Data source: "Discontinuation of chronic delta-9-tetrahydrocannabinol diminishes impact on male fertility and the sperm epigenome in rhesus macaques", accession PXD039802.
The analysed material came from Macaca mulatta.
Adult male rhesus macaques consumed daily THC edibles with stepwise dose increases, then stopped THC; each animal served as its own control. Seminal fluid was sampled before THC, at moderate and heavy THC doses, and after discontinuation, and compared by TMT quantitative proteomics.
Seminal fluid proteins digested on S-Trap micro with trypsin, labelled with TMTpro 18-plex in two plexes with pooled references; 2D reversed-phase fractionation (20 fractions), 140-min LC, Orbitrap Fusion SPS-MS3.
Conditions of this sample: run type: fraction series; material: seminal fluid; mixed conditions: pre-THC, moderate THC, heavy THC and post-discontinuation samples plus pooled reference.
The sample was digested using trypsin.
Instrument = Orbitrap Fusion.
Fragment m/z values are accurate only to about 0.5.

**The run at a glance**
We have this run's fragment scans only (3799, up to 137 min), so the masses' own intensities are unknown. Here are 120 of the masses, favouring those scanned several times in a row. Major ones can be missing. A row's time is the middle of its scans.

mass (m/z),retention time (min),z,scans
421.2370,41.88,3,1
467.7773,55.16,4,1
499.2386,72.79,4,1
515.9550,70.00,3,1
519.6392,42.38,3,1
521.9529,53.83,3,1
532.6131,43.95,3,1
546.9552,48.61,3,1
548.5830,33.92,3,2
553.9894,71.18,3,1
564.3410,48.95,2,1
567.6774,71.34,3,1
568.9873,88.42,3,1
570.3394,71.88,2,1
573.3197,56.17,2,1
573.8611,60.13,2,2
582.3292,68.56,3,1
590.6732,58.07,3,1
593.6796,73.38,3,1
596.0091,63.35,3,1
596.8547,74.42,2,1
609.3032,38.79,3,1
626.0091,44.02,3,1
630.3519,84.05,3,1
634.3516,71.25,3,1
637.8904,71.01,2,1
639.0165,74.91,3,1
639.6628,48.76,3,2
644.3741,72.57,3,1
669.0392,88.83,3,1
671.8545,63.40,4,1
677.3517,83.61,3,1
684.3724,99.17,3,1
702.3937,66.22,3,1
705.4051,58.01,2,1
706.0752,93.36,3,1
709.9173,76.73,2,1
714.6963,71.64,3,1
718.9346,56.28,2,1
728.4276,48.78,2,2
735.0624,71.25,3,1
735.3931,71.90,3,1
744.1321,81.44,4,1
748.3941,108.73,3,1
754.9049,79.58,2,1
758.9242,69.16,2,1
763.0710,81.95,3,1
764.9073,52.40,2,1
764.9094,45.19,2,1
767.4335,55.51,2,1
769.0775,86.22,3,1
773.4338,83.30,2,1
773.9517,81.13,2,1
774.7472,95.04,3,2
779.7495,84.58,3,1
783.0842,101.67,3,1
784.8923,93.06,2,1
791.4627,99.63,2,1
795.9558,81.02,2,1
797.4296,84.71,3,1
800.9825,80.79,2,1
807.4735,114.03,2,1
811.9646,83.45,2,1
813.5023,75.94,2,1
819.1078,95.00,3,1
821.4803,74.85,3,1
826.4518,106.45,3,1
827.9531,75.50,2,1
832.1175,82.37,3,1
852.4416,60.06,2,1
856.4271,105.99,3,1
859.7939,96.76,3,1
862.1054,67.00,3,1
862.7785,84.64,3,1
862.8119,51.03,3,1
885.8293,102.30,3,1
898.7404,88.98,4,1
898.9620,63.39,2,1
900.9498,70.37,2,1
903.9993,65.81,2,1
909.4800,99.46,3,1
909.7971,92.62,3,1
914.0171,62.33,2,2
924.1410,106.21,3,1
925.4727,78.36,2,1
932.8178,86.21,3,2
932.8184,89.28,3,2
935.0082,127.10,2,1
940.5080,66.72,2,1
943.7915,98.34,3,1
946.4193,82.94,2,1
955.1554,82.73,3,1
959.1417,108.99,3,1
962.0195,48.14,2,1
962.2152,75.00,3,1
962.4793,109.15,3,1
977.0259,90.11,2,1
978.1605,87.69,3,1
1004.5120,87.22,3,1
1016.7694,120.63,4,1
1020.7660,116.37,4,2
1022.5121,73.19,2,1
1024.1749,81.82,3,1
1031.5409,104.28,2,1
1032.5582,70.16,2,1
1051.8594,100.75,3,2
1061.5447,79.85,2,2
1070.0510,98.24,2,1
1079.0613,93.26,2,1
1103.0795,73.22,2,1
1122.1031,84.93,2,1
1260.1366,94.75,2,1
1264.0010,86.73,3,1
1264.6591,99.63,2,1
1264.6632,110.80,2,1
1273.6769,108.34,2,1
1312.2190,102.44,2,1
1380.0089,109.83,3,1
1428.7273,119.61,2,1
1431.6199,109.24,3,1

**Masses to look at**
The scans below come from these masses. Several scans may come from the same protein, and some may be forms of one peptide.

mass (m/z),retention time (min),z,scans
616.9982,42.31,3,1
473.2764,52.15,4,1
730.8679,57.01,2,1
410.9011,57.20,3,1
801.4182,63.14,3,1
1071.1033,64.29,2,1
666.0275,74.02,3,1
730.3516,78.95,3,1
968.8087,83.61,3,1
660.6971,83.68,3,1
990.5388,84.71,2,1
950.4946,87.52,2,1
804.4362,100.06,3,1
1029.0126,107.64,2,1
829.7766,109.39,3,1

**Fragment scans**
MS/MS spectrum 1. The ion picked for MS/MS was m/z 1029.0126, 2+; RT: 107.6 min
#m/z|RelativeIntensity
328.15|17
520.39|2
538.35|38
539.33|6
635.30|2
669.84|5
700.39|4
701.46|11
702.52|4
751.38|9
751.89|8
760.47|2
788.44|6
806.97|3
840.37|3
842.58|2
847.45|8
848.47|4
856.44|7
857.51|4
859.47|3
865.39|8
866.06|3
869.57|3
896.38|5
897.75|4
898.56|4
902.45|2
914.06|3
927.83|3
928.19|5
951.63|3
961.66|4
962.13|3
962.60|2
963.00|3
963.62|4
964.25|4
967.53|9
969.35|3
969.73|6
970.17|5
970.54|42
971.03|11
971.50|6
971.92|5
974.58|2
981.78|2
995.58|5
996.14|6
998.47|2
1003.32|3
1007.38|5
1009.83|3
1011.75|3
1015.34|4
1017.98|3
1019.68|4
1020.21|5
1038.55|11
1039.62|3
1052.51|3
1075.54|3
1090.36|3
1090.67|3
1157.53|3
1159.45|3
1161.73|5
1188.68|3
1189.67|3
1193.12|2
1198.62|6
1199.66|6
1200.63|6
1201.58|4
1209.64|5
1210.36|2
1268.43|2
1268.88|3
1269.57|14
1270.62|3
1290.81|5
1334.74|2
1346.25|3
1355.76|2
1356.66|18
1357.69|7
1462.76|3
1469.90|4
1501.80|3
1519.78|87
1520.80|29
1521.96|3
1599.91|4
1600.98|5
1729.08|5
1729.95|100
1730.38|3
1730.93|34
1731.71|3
Hits:
1) [TMTpro]-NM[Oxidation]C[Carbamidomethyl]GLAAC[Carbamidomethyl]ASYPIPLV | 99%
Ion assignments:
- b13, 1729.95
- b11, 1519.78
- a2 or y5, 538.35
- b11+i, 1520.80
- b10, 1356.66
- y3, 328.15
- b9, 1269.57
- y6, 701.46
- b7, 1038.55
- b6, 967.53
- b10+i, 1357.69
- y7, 788.44
- b8, 1198.62
- b5, 896.38
- y11, 1161.73
- y6+i, 702.52
- y10, 1090.67
- b7+i, 1039.62
- b11-H2O, 1501.80
- b9+i, 1270.62
- y8, 859.47
- y5-H2O, 520.39

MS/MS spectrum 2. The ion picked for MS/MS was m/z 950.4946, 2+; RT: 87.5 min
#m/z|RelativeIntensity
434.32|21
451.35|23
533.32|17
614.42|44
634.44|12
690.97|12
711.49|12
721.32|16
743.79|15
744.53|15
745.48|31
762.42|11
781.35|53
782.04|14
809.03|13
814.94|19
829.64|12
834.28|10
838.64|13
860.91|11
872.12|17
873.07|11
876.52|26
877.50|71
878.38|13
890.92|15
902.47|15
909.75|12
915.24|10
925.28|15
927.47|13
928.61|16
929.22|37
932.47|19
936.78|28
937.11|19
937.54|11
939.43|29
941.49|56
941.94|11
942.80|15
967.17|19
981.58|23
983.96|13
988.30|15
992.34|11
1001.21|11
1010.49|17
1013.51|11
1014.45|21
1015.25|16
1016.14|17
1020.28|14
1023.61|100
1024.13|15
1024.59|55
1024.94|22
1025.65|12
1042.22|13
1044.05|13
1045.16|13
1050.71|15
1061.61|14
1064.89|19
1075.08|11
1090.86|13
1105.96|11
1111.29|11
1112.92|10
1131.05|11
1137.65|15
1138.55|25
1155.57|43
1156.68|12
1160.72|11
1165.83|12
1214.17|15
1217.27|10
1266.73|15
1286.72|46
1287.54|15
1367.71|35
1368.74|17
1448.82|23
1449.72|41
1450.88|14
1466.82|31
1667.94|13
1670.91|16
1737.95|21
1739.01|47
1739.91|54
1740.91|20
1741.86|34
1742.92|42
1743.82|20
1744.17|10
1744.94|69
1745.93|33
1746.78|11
Hits:
1) [TMTpro]-EVTQDFMMYK[TMTpro] | 99%
Ion assignments:
- y5, 1023.61
- b5, 877.50
- precursor-H2O(2+), 941.49
- b8, 1286.72
- y2, 614.42
- b7, 1155.57
- b9, 1449.72
- y8, 1367.71
- y3, 745.48
- y9, 1466.82
- y4, 876.52
- y6 or b7-NH3, 1138.55
- y9-H2O, 1448.82
- y1, 451.35
- b1, 434.32
- b2, 533.32
- y8+i, 1368.74
- b4-H2O, 744.53
- y7, 1266.73
- b8+i, 1287.54
- b7-H2O, 1137.65
- b9+i, 1450.88
- b5+i, 878.38
- b3, 634.44
- b7+i, 1156.68
- b4, 762.42

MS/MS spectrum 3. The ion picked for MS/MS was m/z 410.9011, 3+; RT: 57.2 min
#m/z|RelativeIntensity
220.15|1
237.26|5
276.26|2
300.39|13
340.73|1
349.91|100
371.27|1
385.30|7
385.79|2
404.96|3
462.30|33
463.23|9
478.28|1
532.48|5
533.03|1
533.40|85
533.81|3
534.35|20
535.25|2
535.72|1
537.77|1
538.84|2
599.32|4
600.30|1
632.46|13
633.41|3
Hits:
1) [TMTpro]-IDVHWTR | 98%
Ion assignments:
- y5(2+), 349.91
- b2, 533.40
- y3, 462.30
- b3, 632.46
- y4(2+), 300.39
- y3+i, 463.23
- b4(2+), 385.30
- y4, 599.32
- b3+i, 633.41
- precursor-H2O(3+), 404.96
- y4+i, 600.30

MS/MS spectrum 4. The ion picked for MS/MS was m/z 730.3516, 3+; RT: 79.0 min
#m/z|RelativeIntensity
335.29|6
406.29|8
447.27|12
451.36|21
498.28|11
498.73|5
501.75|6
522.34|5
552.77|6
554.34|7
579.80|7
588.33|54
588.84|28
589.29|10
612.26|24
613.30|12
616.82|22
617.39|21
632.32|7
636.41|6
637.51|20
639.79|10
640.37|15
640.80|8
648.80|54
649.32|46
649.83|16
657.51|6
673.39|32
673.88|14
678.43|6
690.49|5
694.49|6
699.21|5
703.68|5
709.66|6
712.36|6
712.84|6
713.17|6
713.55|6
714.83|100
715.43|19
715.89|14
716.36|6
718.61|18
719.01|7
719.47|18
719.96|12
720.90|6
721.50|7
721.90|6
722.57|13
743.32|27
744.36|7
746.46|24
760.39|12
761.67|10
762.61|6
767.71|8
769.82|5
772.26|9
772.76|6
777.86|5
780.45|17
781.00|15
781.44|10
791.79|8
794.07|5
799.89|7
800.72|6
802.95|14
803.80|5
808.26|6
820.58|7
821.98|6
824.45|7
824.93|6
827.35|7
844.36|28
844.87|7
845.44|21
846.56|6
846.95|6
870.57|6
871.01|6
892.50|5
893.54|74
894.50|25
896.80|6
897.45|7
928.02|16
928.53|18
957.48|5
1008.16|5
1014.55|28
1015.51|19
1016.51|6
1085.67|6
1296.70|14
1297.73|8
Hits:
1) [TMTpro]-TPENFPNAGLTMNYC[Carbamidomethyl]R | 99%
Ion assignments:
- b11-H2O(2+), 714.83
- b5, 893.54
- b8(2+), 588.33
- y11(2+), 648.80
- b10(2+), 673.39
- y8, 1014.55
- y6, 844.36
- y5, 743.32
- b5+i, 894.50
- b4, 746.46
- y4, 612.26
- b9(2+), 616.82
- y8+i, 1015.51
- b12-H2O(2+), 780.45
- b14(2+), 928.02
- y11, 1296.70
- y12(2+), 722.57
- y4+i, 613.30
- y3, 498.28
- y11-H2O(2+), 639.79
- y11+i, 1297.73
- b1, 406.29
- y6-NH3, 827.35
- y5+i, 744.36
- b3, 632.32
- y2, 335.29
- y7, 957.48
- y15(2+), 892.50

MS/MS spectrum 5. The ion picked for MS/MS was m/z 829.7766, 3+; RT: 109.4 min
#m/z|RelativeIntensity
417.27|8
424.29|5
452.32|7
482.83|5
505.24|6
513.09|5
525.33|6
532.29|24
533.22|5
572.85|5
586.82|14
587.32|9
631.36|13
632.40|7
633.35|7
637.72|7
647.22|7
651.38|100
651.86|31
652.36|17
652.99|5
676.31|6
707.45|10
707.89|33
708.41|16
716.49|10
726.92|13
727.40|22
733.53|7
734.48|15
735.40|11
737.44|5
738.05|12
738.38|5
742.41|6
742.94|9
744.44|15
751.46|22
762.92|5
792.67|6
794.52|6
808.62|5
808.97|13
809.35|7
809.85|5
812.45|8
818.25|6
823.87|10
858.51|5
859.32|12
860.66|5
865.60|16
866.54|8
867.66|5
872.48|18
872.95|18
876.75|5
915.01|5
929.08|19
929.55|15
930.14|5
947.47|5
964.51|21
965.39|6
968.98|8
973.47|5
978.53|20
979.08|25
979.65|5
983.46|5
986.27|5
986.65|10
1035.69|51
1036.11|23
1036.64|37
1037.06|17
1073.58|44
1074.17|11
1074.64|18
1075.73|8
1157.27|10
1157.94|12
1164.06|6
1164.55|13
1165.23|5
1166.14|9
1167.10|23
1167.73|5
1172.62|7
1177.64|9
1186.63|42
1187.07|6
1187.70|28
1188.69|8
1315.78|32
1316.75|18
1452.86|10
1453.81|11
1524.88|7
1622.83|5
Hits:
1) [TMTpro]-SLQTMVAHELSNQLVDLER | 99%
Ion assignments:
- b9(2+), 651.38
- b7, 1035.69
- y9, 1073.58
- y10, 1186.63
- b10(2+), 707.89
- y11, 1315.78
- y4, 532.29
- b16(2+), 1036.11
- b11(2+), 751.46
- b6, 964.51
- b15(2+), 978.53
- b14(2+), 929.08
- y11+i, 1316.75
- b13(2+), 872.95
- y7, 872.48
- b5, 865.60
- b4, 734.48
- y6, 744.44
- b8(2+), 586.82
- y12(2+), 726.92
- y5, 631.36
- b4-H2O, 716.49
- b18(2+), 1157.27
- precursor-H2O(3+), 823.87
- y12, 1452.86
- y8, 986.65
- y3, 417.27
- b5+i, 866.54
- b8, 1172.62
- b3, 633.35
- b11-H2O(2+), 742.41
- b2, 505.24
- b6+i, 965.39
- y4+i, 533.22
- b12(2+), 808.62
- b6-NH3, 947.47
- y14, 1622.83

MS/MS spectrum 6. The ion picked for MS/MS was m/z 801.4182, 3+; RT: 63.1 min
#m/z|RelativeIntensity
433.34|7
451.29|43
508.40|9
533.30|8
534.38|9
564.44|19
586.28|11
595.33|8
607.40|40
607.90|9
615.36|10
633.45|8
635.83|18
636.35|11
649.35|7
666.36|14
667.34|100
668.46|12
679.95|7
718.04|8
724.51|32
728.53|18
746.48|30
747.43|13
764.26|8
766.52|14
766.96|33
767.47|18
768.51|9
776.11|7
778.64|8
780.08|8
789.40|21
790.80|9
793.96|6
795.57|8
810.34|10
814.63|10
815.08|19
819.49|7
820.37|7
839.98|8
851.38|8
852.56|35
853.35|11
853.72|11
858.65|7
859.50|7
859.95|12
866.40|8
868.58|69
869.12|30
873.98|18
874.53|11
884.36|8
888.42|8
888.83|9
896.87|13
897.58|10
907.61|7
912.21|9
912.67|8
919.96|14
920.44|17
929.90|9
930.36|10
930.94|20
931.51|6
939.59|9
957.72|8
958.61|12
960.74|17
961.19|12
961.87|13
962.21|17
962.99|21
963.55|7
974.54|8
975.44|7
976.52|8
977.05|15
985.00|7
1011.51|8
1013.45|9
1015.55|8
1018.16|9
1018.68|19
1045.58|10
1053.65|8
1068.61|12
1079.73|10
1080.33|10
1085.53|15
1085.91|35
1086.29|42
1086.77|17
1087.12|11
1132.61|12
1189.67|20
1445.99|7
Hits:
1) [TMTpro]-C[Carbamidomethyl]TTPPPSSGPTYQC[Carbamidomethyl]LK[TMTpro] | 99%
Ion assignments:
- b3, 667.34
- y13(2+), 868.58
- y1, 451.29
- y7(2+), 607.40
- y4, 852.56
- b12-H2O(2+), 766.96
- y3, 724.51
- b4-H2O, 746.48
- b9, 1189.67
- y2, 564.44
- y8(2+), 635.83
- b14(2+), 919.96
- b4-H2O+i, 747.43
- b3+i, 668.46
- b8, 1132.61
- b6, 958.61
- b7, 1045.58
- y5(2+), 508.40
- b9(2+), 595.33
- y5, 1015.55
- b15(2+), 976.52
- b13(2+), 839.98
- b12(2+), 776.11
- b3-H2O, 649.35
- y13-H2O(2+), 859.50
- y1-H2O, 433.34

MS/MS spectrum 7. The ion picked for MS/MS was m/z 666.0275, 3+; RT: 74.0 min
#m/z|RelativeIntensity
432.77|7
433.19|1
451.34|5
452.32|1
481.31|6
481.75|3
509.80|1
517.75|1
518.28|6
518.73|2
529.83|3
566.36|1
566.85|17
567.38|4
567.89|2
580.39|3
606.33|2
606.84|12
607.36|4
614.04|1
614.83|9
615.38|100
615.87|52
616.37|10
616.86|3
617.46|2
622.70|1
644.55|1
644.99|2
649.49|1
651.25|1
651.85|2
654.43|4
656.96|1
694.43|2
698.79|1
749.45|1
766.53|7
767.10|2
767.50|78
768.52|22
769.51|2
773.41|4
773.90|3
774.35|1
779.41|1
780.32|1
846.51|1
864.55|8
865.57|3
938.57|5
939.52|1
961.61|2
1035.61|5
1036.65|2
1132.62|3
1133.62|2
Hits:
1) [TMTpro]-SFDIPPPPM[Oxidation]NEK[TMTpro] | 99%
Ion assignments:
- y8(2+), 615.38
- b4, 767.50
- b4+i, 768.52
- y7(2+), 566.85
- b5, 864.55
- y6(2+), 518.28
- b6(2+), 481.31
- y5, 938.57
- y1, 451.34
- y6, 1035.61
- b11(2+), 773.41
- b3, 654.43
- y7, 1132.62
- b5+i, 865.57
- b7(2+), 529.83
- y2, 580.39
- b6, 961.61
- y7+i, 1133.62
- y6+i, 1036.65
- y1+i, 452.32
- y5+i, 939.52

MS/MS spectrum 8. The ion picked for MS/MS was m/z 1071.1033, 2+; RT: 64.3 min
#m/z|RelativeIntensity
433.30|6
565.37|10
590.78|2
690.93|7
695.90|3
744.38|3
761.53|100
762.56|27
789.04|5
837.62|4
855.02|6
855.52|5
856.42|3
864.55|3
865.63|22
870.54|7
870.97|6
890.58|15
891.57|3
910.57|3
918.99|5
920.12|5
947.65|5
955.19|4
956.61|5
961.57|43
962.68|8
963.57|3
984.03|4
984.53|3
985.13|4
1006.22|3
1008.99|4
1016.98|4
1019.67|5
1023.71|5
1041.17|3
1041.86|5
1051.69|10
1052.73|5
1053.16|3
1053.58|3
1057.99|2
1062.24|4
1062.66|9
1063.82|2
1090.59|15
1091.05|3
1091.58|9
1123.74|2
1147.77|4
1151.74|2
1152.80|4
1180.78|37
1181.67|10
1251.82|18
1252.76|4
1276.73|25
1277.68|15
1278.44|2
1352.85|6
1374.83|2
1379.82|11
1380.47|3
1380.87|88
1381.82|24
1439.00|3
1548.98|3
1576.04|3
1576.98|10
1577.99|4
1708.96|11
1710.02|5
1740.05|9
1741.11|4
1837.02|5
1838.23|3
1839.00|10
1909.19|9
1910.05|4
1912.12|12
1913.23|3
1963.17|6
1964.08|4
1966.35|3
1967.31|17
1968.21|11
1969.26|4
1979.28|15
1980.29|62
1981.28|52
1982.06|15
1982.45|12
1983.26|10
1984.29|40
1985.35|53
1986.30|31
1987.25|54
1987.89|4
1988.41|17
Hits:
1) [TMTpro]-QK[TMTpro]WEAEPVYVQR | 99%
Ion assignments:
- y6, 761.53
- b6, 1380.87
- y8, 961.57
- b4, 1180.78
- y6+i, 762.56
- y10, 1276.73
- b6+i, 1381.82
- b2, 865.63
- b5, 1251.82
- b11, 1967.31
- y9, 1090.59
- y10+i, 1277.68
- y7, 890.58
- y11, 1708.96
- b11+i, 1968.21
- b10, 1839.00
- b4+i, 1181.67
- b3, 1051.69
- b8, 1576.98
- y4, 565.37
- b9, 1740.05
- y8+i, 962.68
- b1, 433.30
- y11(2+), 855.02
- a6, 1352.85
- a3, 1023.71
- b3+i, 1052.73
- y11+i, 1710.02
- a2, 837.62
- b9+i, 1741.11
- b5+i, 1252.76
- precursor-H2O(2+), 1062.24
- b8+i, 1577.99
- a4, 1152.80
- a8, 1548.98
- y7+i, 891.57

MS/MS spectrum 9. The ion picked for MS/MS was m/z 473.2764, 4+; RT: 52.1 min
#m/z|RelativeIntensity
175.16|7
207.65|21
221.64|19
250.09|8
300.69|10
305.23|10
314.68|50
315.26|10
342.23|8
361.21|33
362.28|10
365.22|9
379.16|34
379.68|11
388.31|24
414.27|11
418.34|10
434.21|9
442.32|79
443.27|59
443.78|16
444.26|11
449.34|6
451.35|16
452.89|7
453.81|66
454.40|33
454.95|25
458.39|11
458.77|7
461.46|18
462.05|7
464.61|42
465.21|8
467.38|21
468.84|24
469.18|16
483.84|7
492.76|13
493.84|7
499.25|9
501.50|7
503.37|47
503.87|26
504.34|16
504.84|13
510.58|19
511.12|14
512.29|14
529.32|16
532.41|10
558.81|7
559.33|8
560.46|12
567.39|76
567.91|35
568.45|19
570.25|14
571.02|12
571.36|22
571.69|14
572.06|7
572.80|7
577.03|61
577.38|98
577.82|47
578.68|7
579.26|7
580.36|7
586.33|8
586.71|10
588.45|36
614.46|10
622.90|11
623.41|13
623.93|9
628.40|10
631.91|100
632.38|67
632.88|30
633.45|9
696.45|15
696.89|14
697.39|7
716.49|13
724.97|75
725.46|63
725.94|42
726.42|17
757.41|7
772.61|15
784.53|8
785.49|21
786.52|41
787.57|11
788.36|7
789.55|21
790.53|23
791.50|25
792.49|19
Hits:
1) [TMTpro]-HGEEQVK[TMTpro]IWR | 99%
Ion assignments:
- y7(2+), 631.91
- b1, 442.32
- y6(2+), 567.39
- y9(2+), 724.97
- b3(2+), 314.68
- y5(2+), 503.37
- y2, 361.21
- y8(2+), 696.45
- b6(2+), 492.76
- a1, 414.27
- y2+i, 362.28
- b3, 628.40
- b2, 499.25
- b4, 757.41
- y1, 175.16

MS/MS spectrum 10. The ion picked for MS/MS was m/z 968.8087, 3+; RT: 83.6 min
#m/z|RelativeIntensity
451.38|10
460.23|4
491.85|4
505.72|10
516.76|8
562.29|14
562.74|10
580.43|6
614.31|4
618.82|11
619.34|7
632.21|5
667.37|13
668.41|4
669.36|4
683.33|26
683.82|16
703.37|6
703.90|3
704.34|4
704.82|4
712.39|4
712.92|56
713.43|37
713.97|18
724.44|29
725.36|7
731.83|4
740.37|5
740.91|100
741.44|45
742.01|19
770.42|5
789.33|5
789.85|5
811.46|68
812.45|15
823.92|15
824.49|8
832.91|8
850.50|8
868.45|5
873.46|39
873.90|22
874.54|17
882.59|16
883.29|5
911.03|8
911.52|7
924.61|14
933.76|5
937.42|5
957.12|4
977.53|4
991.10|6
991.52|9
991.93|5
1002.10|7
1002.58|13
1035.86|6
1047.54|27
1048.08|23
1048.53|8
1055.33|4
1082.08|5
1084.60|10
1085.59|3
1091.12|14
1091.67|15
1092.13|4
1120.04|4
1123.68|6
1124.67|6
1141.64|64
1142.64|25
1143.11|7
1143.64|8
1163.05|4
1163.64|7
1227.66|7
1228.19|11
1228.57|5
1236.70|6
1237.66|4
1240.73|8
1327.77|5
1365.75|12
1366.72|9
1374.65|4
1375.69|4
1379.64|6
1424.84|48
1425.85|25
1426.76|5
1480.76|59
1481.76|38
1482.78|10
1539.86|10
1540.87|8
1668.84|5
Hits:
1) [TMTpro]-TC[Carbamidomethyl]HFC[Carbamidomethyl]LLEDPSVGC[Carbamidomethyl]ISGSEK[TMTpro] | 99%
Ion assignments:
- b9(2+), 740.91
- y5, 811.46
- y8, 1141.64
- b9, 1480.76
- y11(2+), 712.92
- y11, 1424.84
- b12-H2O(2+), 873.46
- b9+i, 1481.76
- y4, 724.44
- b15(2+), 1047.54
- b8(2+), 683.33
- y11+i, 1425.85
- y8+i, 1142.64
- b12(2+) or y14-H2O(2+), 882.59
- y5+i, 812.45
- b11-H2O(2+), 823.92
- y6, 924.61
- b16(2+), 1091.12
- b6(2+), 562.29
- y3, 667.37
- b8, 1365.75
- b7(2+), 618.82
- y12, 1539.86
- y1, 451.38
- y7, 1084.60
- b5(2+), 505.72
- b8+i, 1366.72
- y9, 1240.73
- b13(2+), 911.03
- y12+i, 1540.87
- b11(2+), 832.91
- b4, 850.50
- b19(2+), 1227.66
- y4+i, 725.36
- b3, 703.37
- b14(2+), 991.10
- b7, 1236.70
- y2, 580.43
- b10(2+), 789.33
- y10, 1327.77
- y12(2+), 770.42
- y13, 1668.84
- b18(2+), 1163.05
- b7+i, 1237.66
- y3+i, 668.41
- y7+i, 1085.59

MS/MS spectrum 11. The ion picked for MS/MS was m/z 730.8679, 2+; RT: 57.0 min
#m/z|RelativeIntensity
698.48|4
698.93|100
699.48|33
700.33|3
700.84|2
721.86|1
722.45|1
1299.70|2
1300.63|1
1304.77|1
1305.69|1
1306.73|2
Hits:
1) [TMTpro]-M[Oxidation]QTFASNWR | 60%
2) something else | 40%
Ion assignments: nothing assigned

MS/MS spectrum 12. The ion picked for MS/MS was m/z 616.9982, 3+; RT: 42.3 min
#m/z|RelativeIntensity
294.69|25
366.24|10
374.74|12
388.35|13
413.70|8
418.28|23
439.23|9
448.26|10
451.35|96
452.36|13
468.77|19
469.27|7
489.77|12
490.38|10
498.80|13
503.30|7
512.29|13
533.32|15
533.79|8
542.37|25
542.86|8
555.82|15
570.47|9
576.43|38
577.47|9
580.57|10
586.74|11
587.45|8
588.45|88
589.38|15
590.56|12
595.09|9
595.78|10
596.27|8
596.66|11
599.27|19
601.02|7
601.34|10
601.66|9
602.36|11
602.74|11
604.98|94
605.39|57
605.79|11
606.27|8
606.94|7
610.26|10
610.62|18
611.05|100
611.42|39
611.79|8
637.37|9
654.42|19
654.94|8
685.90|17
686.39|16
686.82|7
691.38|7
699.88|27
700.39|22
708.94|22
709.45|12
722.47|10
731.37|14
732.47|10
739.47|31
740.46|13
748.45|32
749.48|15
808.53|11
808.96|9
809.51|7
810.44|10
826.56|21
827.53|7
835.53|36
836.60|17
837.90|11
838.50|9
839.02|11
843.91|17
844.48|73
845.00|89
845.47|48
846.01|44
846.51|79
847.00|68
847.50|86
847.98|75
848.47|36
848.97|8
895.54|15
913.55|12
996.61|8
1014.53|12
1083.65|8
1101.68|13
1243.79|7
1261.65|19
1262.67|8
Hits:
1) [TMTpro]-TGIYSSTSC[Carbamidomethyl]HK[TMTpro] | 99%
Ion assignments:
- precursor-H2O(3+), 611.05
- y1, 451.35
- y2, 588.45
- b3, 576.43
- y4, 835.53
- y3, 748.45
- b4, 739.47
- b10(2+), 699.88
- b8-H2O(2+), 542.37
- y2(2+), 294.69
- y4(2+), 418.28
- b5, 826.56
- y5(2+), 468.77
- b9, 1261.65
- y4+i, 836.60
- b6-H2O, 895.54
- y7(2+), 555.82
- y2+i, 589.38
- y3+i, 749.48
- y1+i, 452.36
- y6(2+), 512.29
- b8, 1101.68
- b4+i, 740.46
- y3(2+), 374.74
- b6, 913.55
- b7, 1014.53
- b5-H2O, 808.53
- y10(2+), 722.47
- y8(2+), 637.37
- b3+i, 577.47
- b8-H2O, 1083.65
- b5(2+), 413.70
- b9+i, 1262.67
- b7-H2O, 996.61
- b5+i, 827.53
- y6-H2O(2+), 503.30

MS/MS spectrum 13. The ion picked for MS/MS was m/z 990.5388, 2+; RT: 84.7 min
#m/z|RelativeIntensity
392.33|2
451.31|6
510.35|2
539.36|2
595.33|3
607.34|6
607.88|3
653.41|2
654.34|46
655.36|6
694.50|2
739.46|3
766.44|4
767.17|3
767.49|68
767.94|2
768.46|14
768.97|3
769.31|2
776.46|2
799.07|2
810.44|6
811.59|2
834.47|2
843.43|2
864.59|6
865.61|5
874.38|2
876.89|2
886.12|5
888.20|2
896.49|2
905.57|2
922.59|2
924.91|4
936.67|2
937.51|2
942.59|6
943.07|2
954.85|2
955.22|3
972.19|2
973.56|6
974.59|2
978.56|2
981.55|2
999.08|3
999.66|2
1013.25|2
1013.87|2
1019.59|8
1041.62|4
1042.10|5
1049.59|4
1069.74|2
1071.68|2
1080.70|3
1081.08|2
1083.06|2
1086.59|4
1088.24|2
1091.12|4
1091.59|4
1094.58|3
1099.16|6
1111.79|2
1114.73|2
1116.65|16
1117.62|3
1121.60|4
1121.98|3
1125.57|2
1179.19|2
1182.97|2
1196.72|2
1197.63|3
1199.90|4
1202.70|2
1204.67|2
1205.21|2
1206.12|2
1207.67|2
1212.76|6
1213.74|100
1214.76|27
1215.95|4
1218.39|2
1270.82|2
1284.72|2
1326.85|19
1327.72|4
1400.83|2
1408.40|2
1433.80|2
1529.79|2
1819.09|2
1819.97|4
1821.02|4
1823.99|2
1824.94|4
Against scan 7, the neutral mass is about 16.00 Da lighter. Shared peaks include scan 7's b3, b4, b5 and y1. Shifted by that mass, divided by the ion's charge: scan 7's y5 to 922.59, y6 to 1019.59, y6(2+) to 510.35, y7 to 1116.65, y8(2+) to 607.34.
Hits:
1) [TMTpro]-SFDIPPPPMNEK[TMTpro] | 99%
Ion assignments:
- y8, 1213.74
- b4, 767.49
- b3, 654.34
- y8+i, 1214.76
- y9, 1326.85
- y7, 1116.65
- y6, 1019.59
- b3+i, 655.36
- b5, 864.59
- y1, 451.31
- y8(2+), 607.34
- y9+i, 1327.72
- y7+i, 1117.62
- a4, 739.46
- y8-NH3, 1196.72
- y3, 694.50
- y6(2+), 510.35
- y5, 922.59
- b11, 1529.79

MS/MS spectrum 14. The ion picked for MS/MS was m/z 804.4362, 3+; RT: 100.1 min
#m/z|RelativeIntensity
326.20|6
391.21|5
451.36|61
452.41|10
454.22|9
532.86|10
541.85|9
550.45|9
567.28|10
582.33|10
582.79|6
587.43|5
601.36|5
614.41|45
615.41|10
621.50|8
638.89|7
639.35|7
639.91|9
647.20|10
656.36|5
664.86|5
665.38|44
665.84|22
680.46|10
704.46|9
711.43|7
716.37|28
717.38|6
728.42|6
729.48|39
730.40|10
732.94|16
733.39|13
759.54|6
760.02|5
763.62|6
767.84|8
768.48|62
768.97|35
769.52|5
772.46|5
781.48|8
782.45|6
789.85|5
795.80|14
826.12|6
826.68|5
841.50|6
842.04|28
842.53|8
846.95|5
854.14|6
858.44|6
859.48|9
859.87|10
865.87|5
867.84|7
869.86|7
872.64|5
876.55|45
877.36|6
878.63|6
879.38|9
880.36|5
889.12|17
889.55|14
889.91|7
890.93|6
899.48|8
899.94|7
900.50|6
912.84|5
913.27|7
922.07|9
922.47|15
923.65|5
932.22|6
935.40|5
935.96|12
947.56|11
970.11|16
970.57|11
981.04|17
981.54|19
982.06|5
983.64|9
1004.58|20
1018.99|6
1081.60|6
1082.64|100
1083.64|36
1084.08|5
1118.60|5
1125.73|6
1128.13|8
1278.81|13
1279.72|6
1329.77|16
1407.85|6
Hits:
1) [TMTpro]-VYLTSDVPVEGAFN[Deamidated]YK[TMTpro] | 98%
Ion assignments:
- b7, 1082.64
- b12(2+), 768.48
- y1, 451.36
- y2, 614.41
- y4, 876.55
- y9(2+), 665.38
- y3, 729.48
- b7+i, 1083.64
- b13(2+), 842.04
- y6, 1004.58
- b15(2+), 981.04
- b11(2+), 732.94
- y9, 1329.77
- b9, 1278.81
- y5, 947.56
- y3+i, 730.40
- b2 or y7(2+), 567.28
- b3, 680.46
- y1+i, 452.41
- y2+i, 615.41
- b6, 983.64
- b7(2+), 541.85
- b10(2+), 704.46
- y4-NH3, 859.48
- b9(2+), 639.91
- b4, 781.48
- b14(2+), 899.48
- y3-H2O, 711.43
- b9+i, 1279.72
- y4+i, 877.36
- b10, 1407.85
- y11(2+), 772.46

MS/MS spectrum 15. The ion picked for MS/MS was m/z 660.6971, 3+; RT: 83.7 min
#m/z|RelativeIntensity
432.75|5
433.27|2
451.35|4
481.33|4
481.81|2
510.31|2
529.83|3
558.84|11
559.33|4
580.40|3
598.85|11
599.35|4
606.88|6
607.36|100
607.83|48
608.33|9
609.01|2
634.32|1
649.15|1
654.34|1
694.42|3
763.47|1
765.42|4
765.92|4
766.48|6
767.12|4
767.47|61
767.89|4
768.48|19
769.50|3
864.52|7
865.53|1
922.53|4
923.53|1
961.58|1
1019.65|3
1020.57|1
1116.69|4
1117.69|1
Same neutral mass as scan 13, at another charge. The peaks in common include scan 13's b5, y1, y3, y5, y6, y6(2+), y7 and y8(2+).
Hits:
1) [TMTpro]-SFDIPPPPMNEK[TMTpro] | 99%
Ion assignments:
- y8(2+), 607.36
- b4, 767.47
- y7(2+), 558.84
- b5, 864.52
- y7, 1116.69
- b6(2+), 481.33
- b11(2+), 765.42
- y1, 451.35
- y5, 922.53
- y6, 1019.65
- y3, 694.42
- y2, 580.40
- b7(2+), 529.83
- y6(2+), 510.31
- b5+i, 865.53
- y7+i, 1117.69
- y6+i, 1020.57
- b3, 654.34
- b6, 961.58
- y5+i, 923.53

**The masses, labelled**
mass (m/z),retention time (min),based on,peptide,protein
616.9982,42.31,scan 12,[TMTpro]-TGIYSSTSC[Carbamidomethyl]HK[TMTpro],CTSH
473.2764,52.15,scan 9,[TMTpro]-HGEEQVK[TMTpro]IWR,PGAM2
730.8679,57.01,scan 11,[TMTpro]-M[Oxidation]QTFASNWR (uncertain),"CTSH, if the peptide is right"
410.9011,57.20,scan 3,[TMTpro]-IDVHWTR,AZGP1
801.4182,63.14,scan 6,[TMTpro]-C[Carbamidomethyl]TTPPPSSGPTYQC[Carbamidomethyl]LK[TMTpro],PLG
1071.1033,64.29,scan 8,[TMTpro]-QK[TMTpro]WEAEPVYVQR,AZGP1
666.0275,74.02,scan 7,[TMTpro]-SFDIPPPPM[Oxidation]NEK[TMTpro],PGAM2
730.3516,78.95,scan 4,[TMTpro]-TPENFPNAGLTMNYC[Carbamidomethyl]R,PLG
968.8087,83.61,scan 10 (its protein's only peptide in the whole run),[TMTpro]-TC[Carbamidomethyl]HFC[Carbamidomethyl]LLEDPSVGC[Carbamidomethyl]ISGSEK[TMTpro],CSNK2B (rests on one peptide)
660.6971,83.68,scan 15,[TMTpro]-SFDIPPPPMNEK[TMTpro],PGAM2
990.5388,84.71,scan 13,[TMTpro]-SFDIPPPPMNEK[TMTpro],PGAM2
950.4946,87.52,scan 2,[TMTpro]-EVTQDFMMYK[TMTpro],CTSH
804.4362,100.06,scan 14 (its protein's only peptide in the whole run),[TMTpro]-VYLTSDVPVEGAFN[Deamidated]YK[TMTpro],PIP (rests on one peptide)
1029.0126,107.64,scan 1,[TMTpro]-NM[Oxidation]C[Carbamidomethyl]GLAAC[Carbamidomethyl]ASYPIPLV,CTSH
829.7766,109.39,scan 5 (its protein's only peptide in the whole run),[TMTpro]-SLQTMVAHELSNQLVDLER,CPTP (rests on one peptide)

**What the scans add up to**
- Scans 1, 2 and 12: 3 peptides of Pro-cathepsin H (CTSH, F6R7P5). These scans cover residues 254-274 and 320-335 of its 335 residues. Scan 11 may belong here too.
- Scans 3 and 8: 2 peptides of Zinc-alpha-2-glycoprotein (AZGP1, F6YWS9). These scans cover residues 166-177 and 235-241 of its 322 residues.
- Scans 4 and 6: 2 peptides of Plasminogen (PLG, P12545). These scans cover residues 262-277 and 412-427 of its 810 residues.
- Scans 7, 9, 13 and 15: 2 peptides of Phosphoglycerate mutase (PGAM2, G7MLE5). These scans cover residues 107-116 and 118-129 of its 253 residues.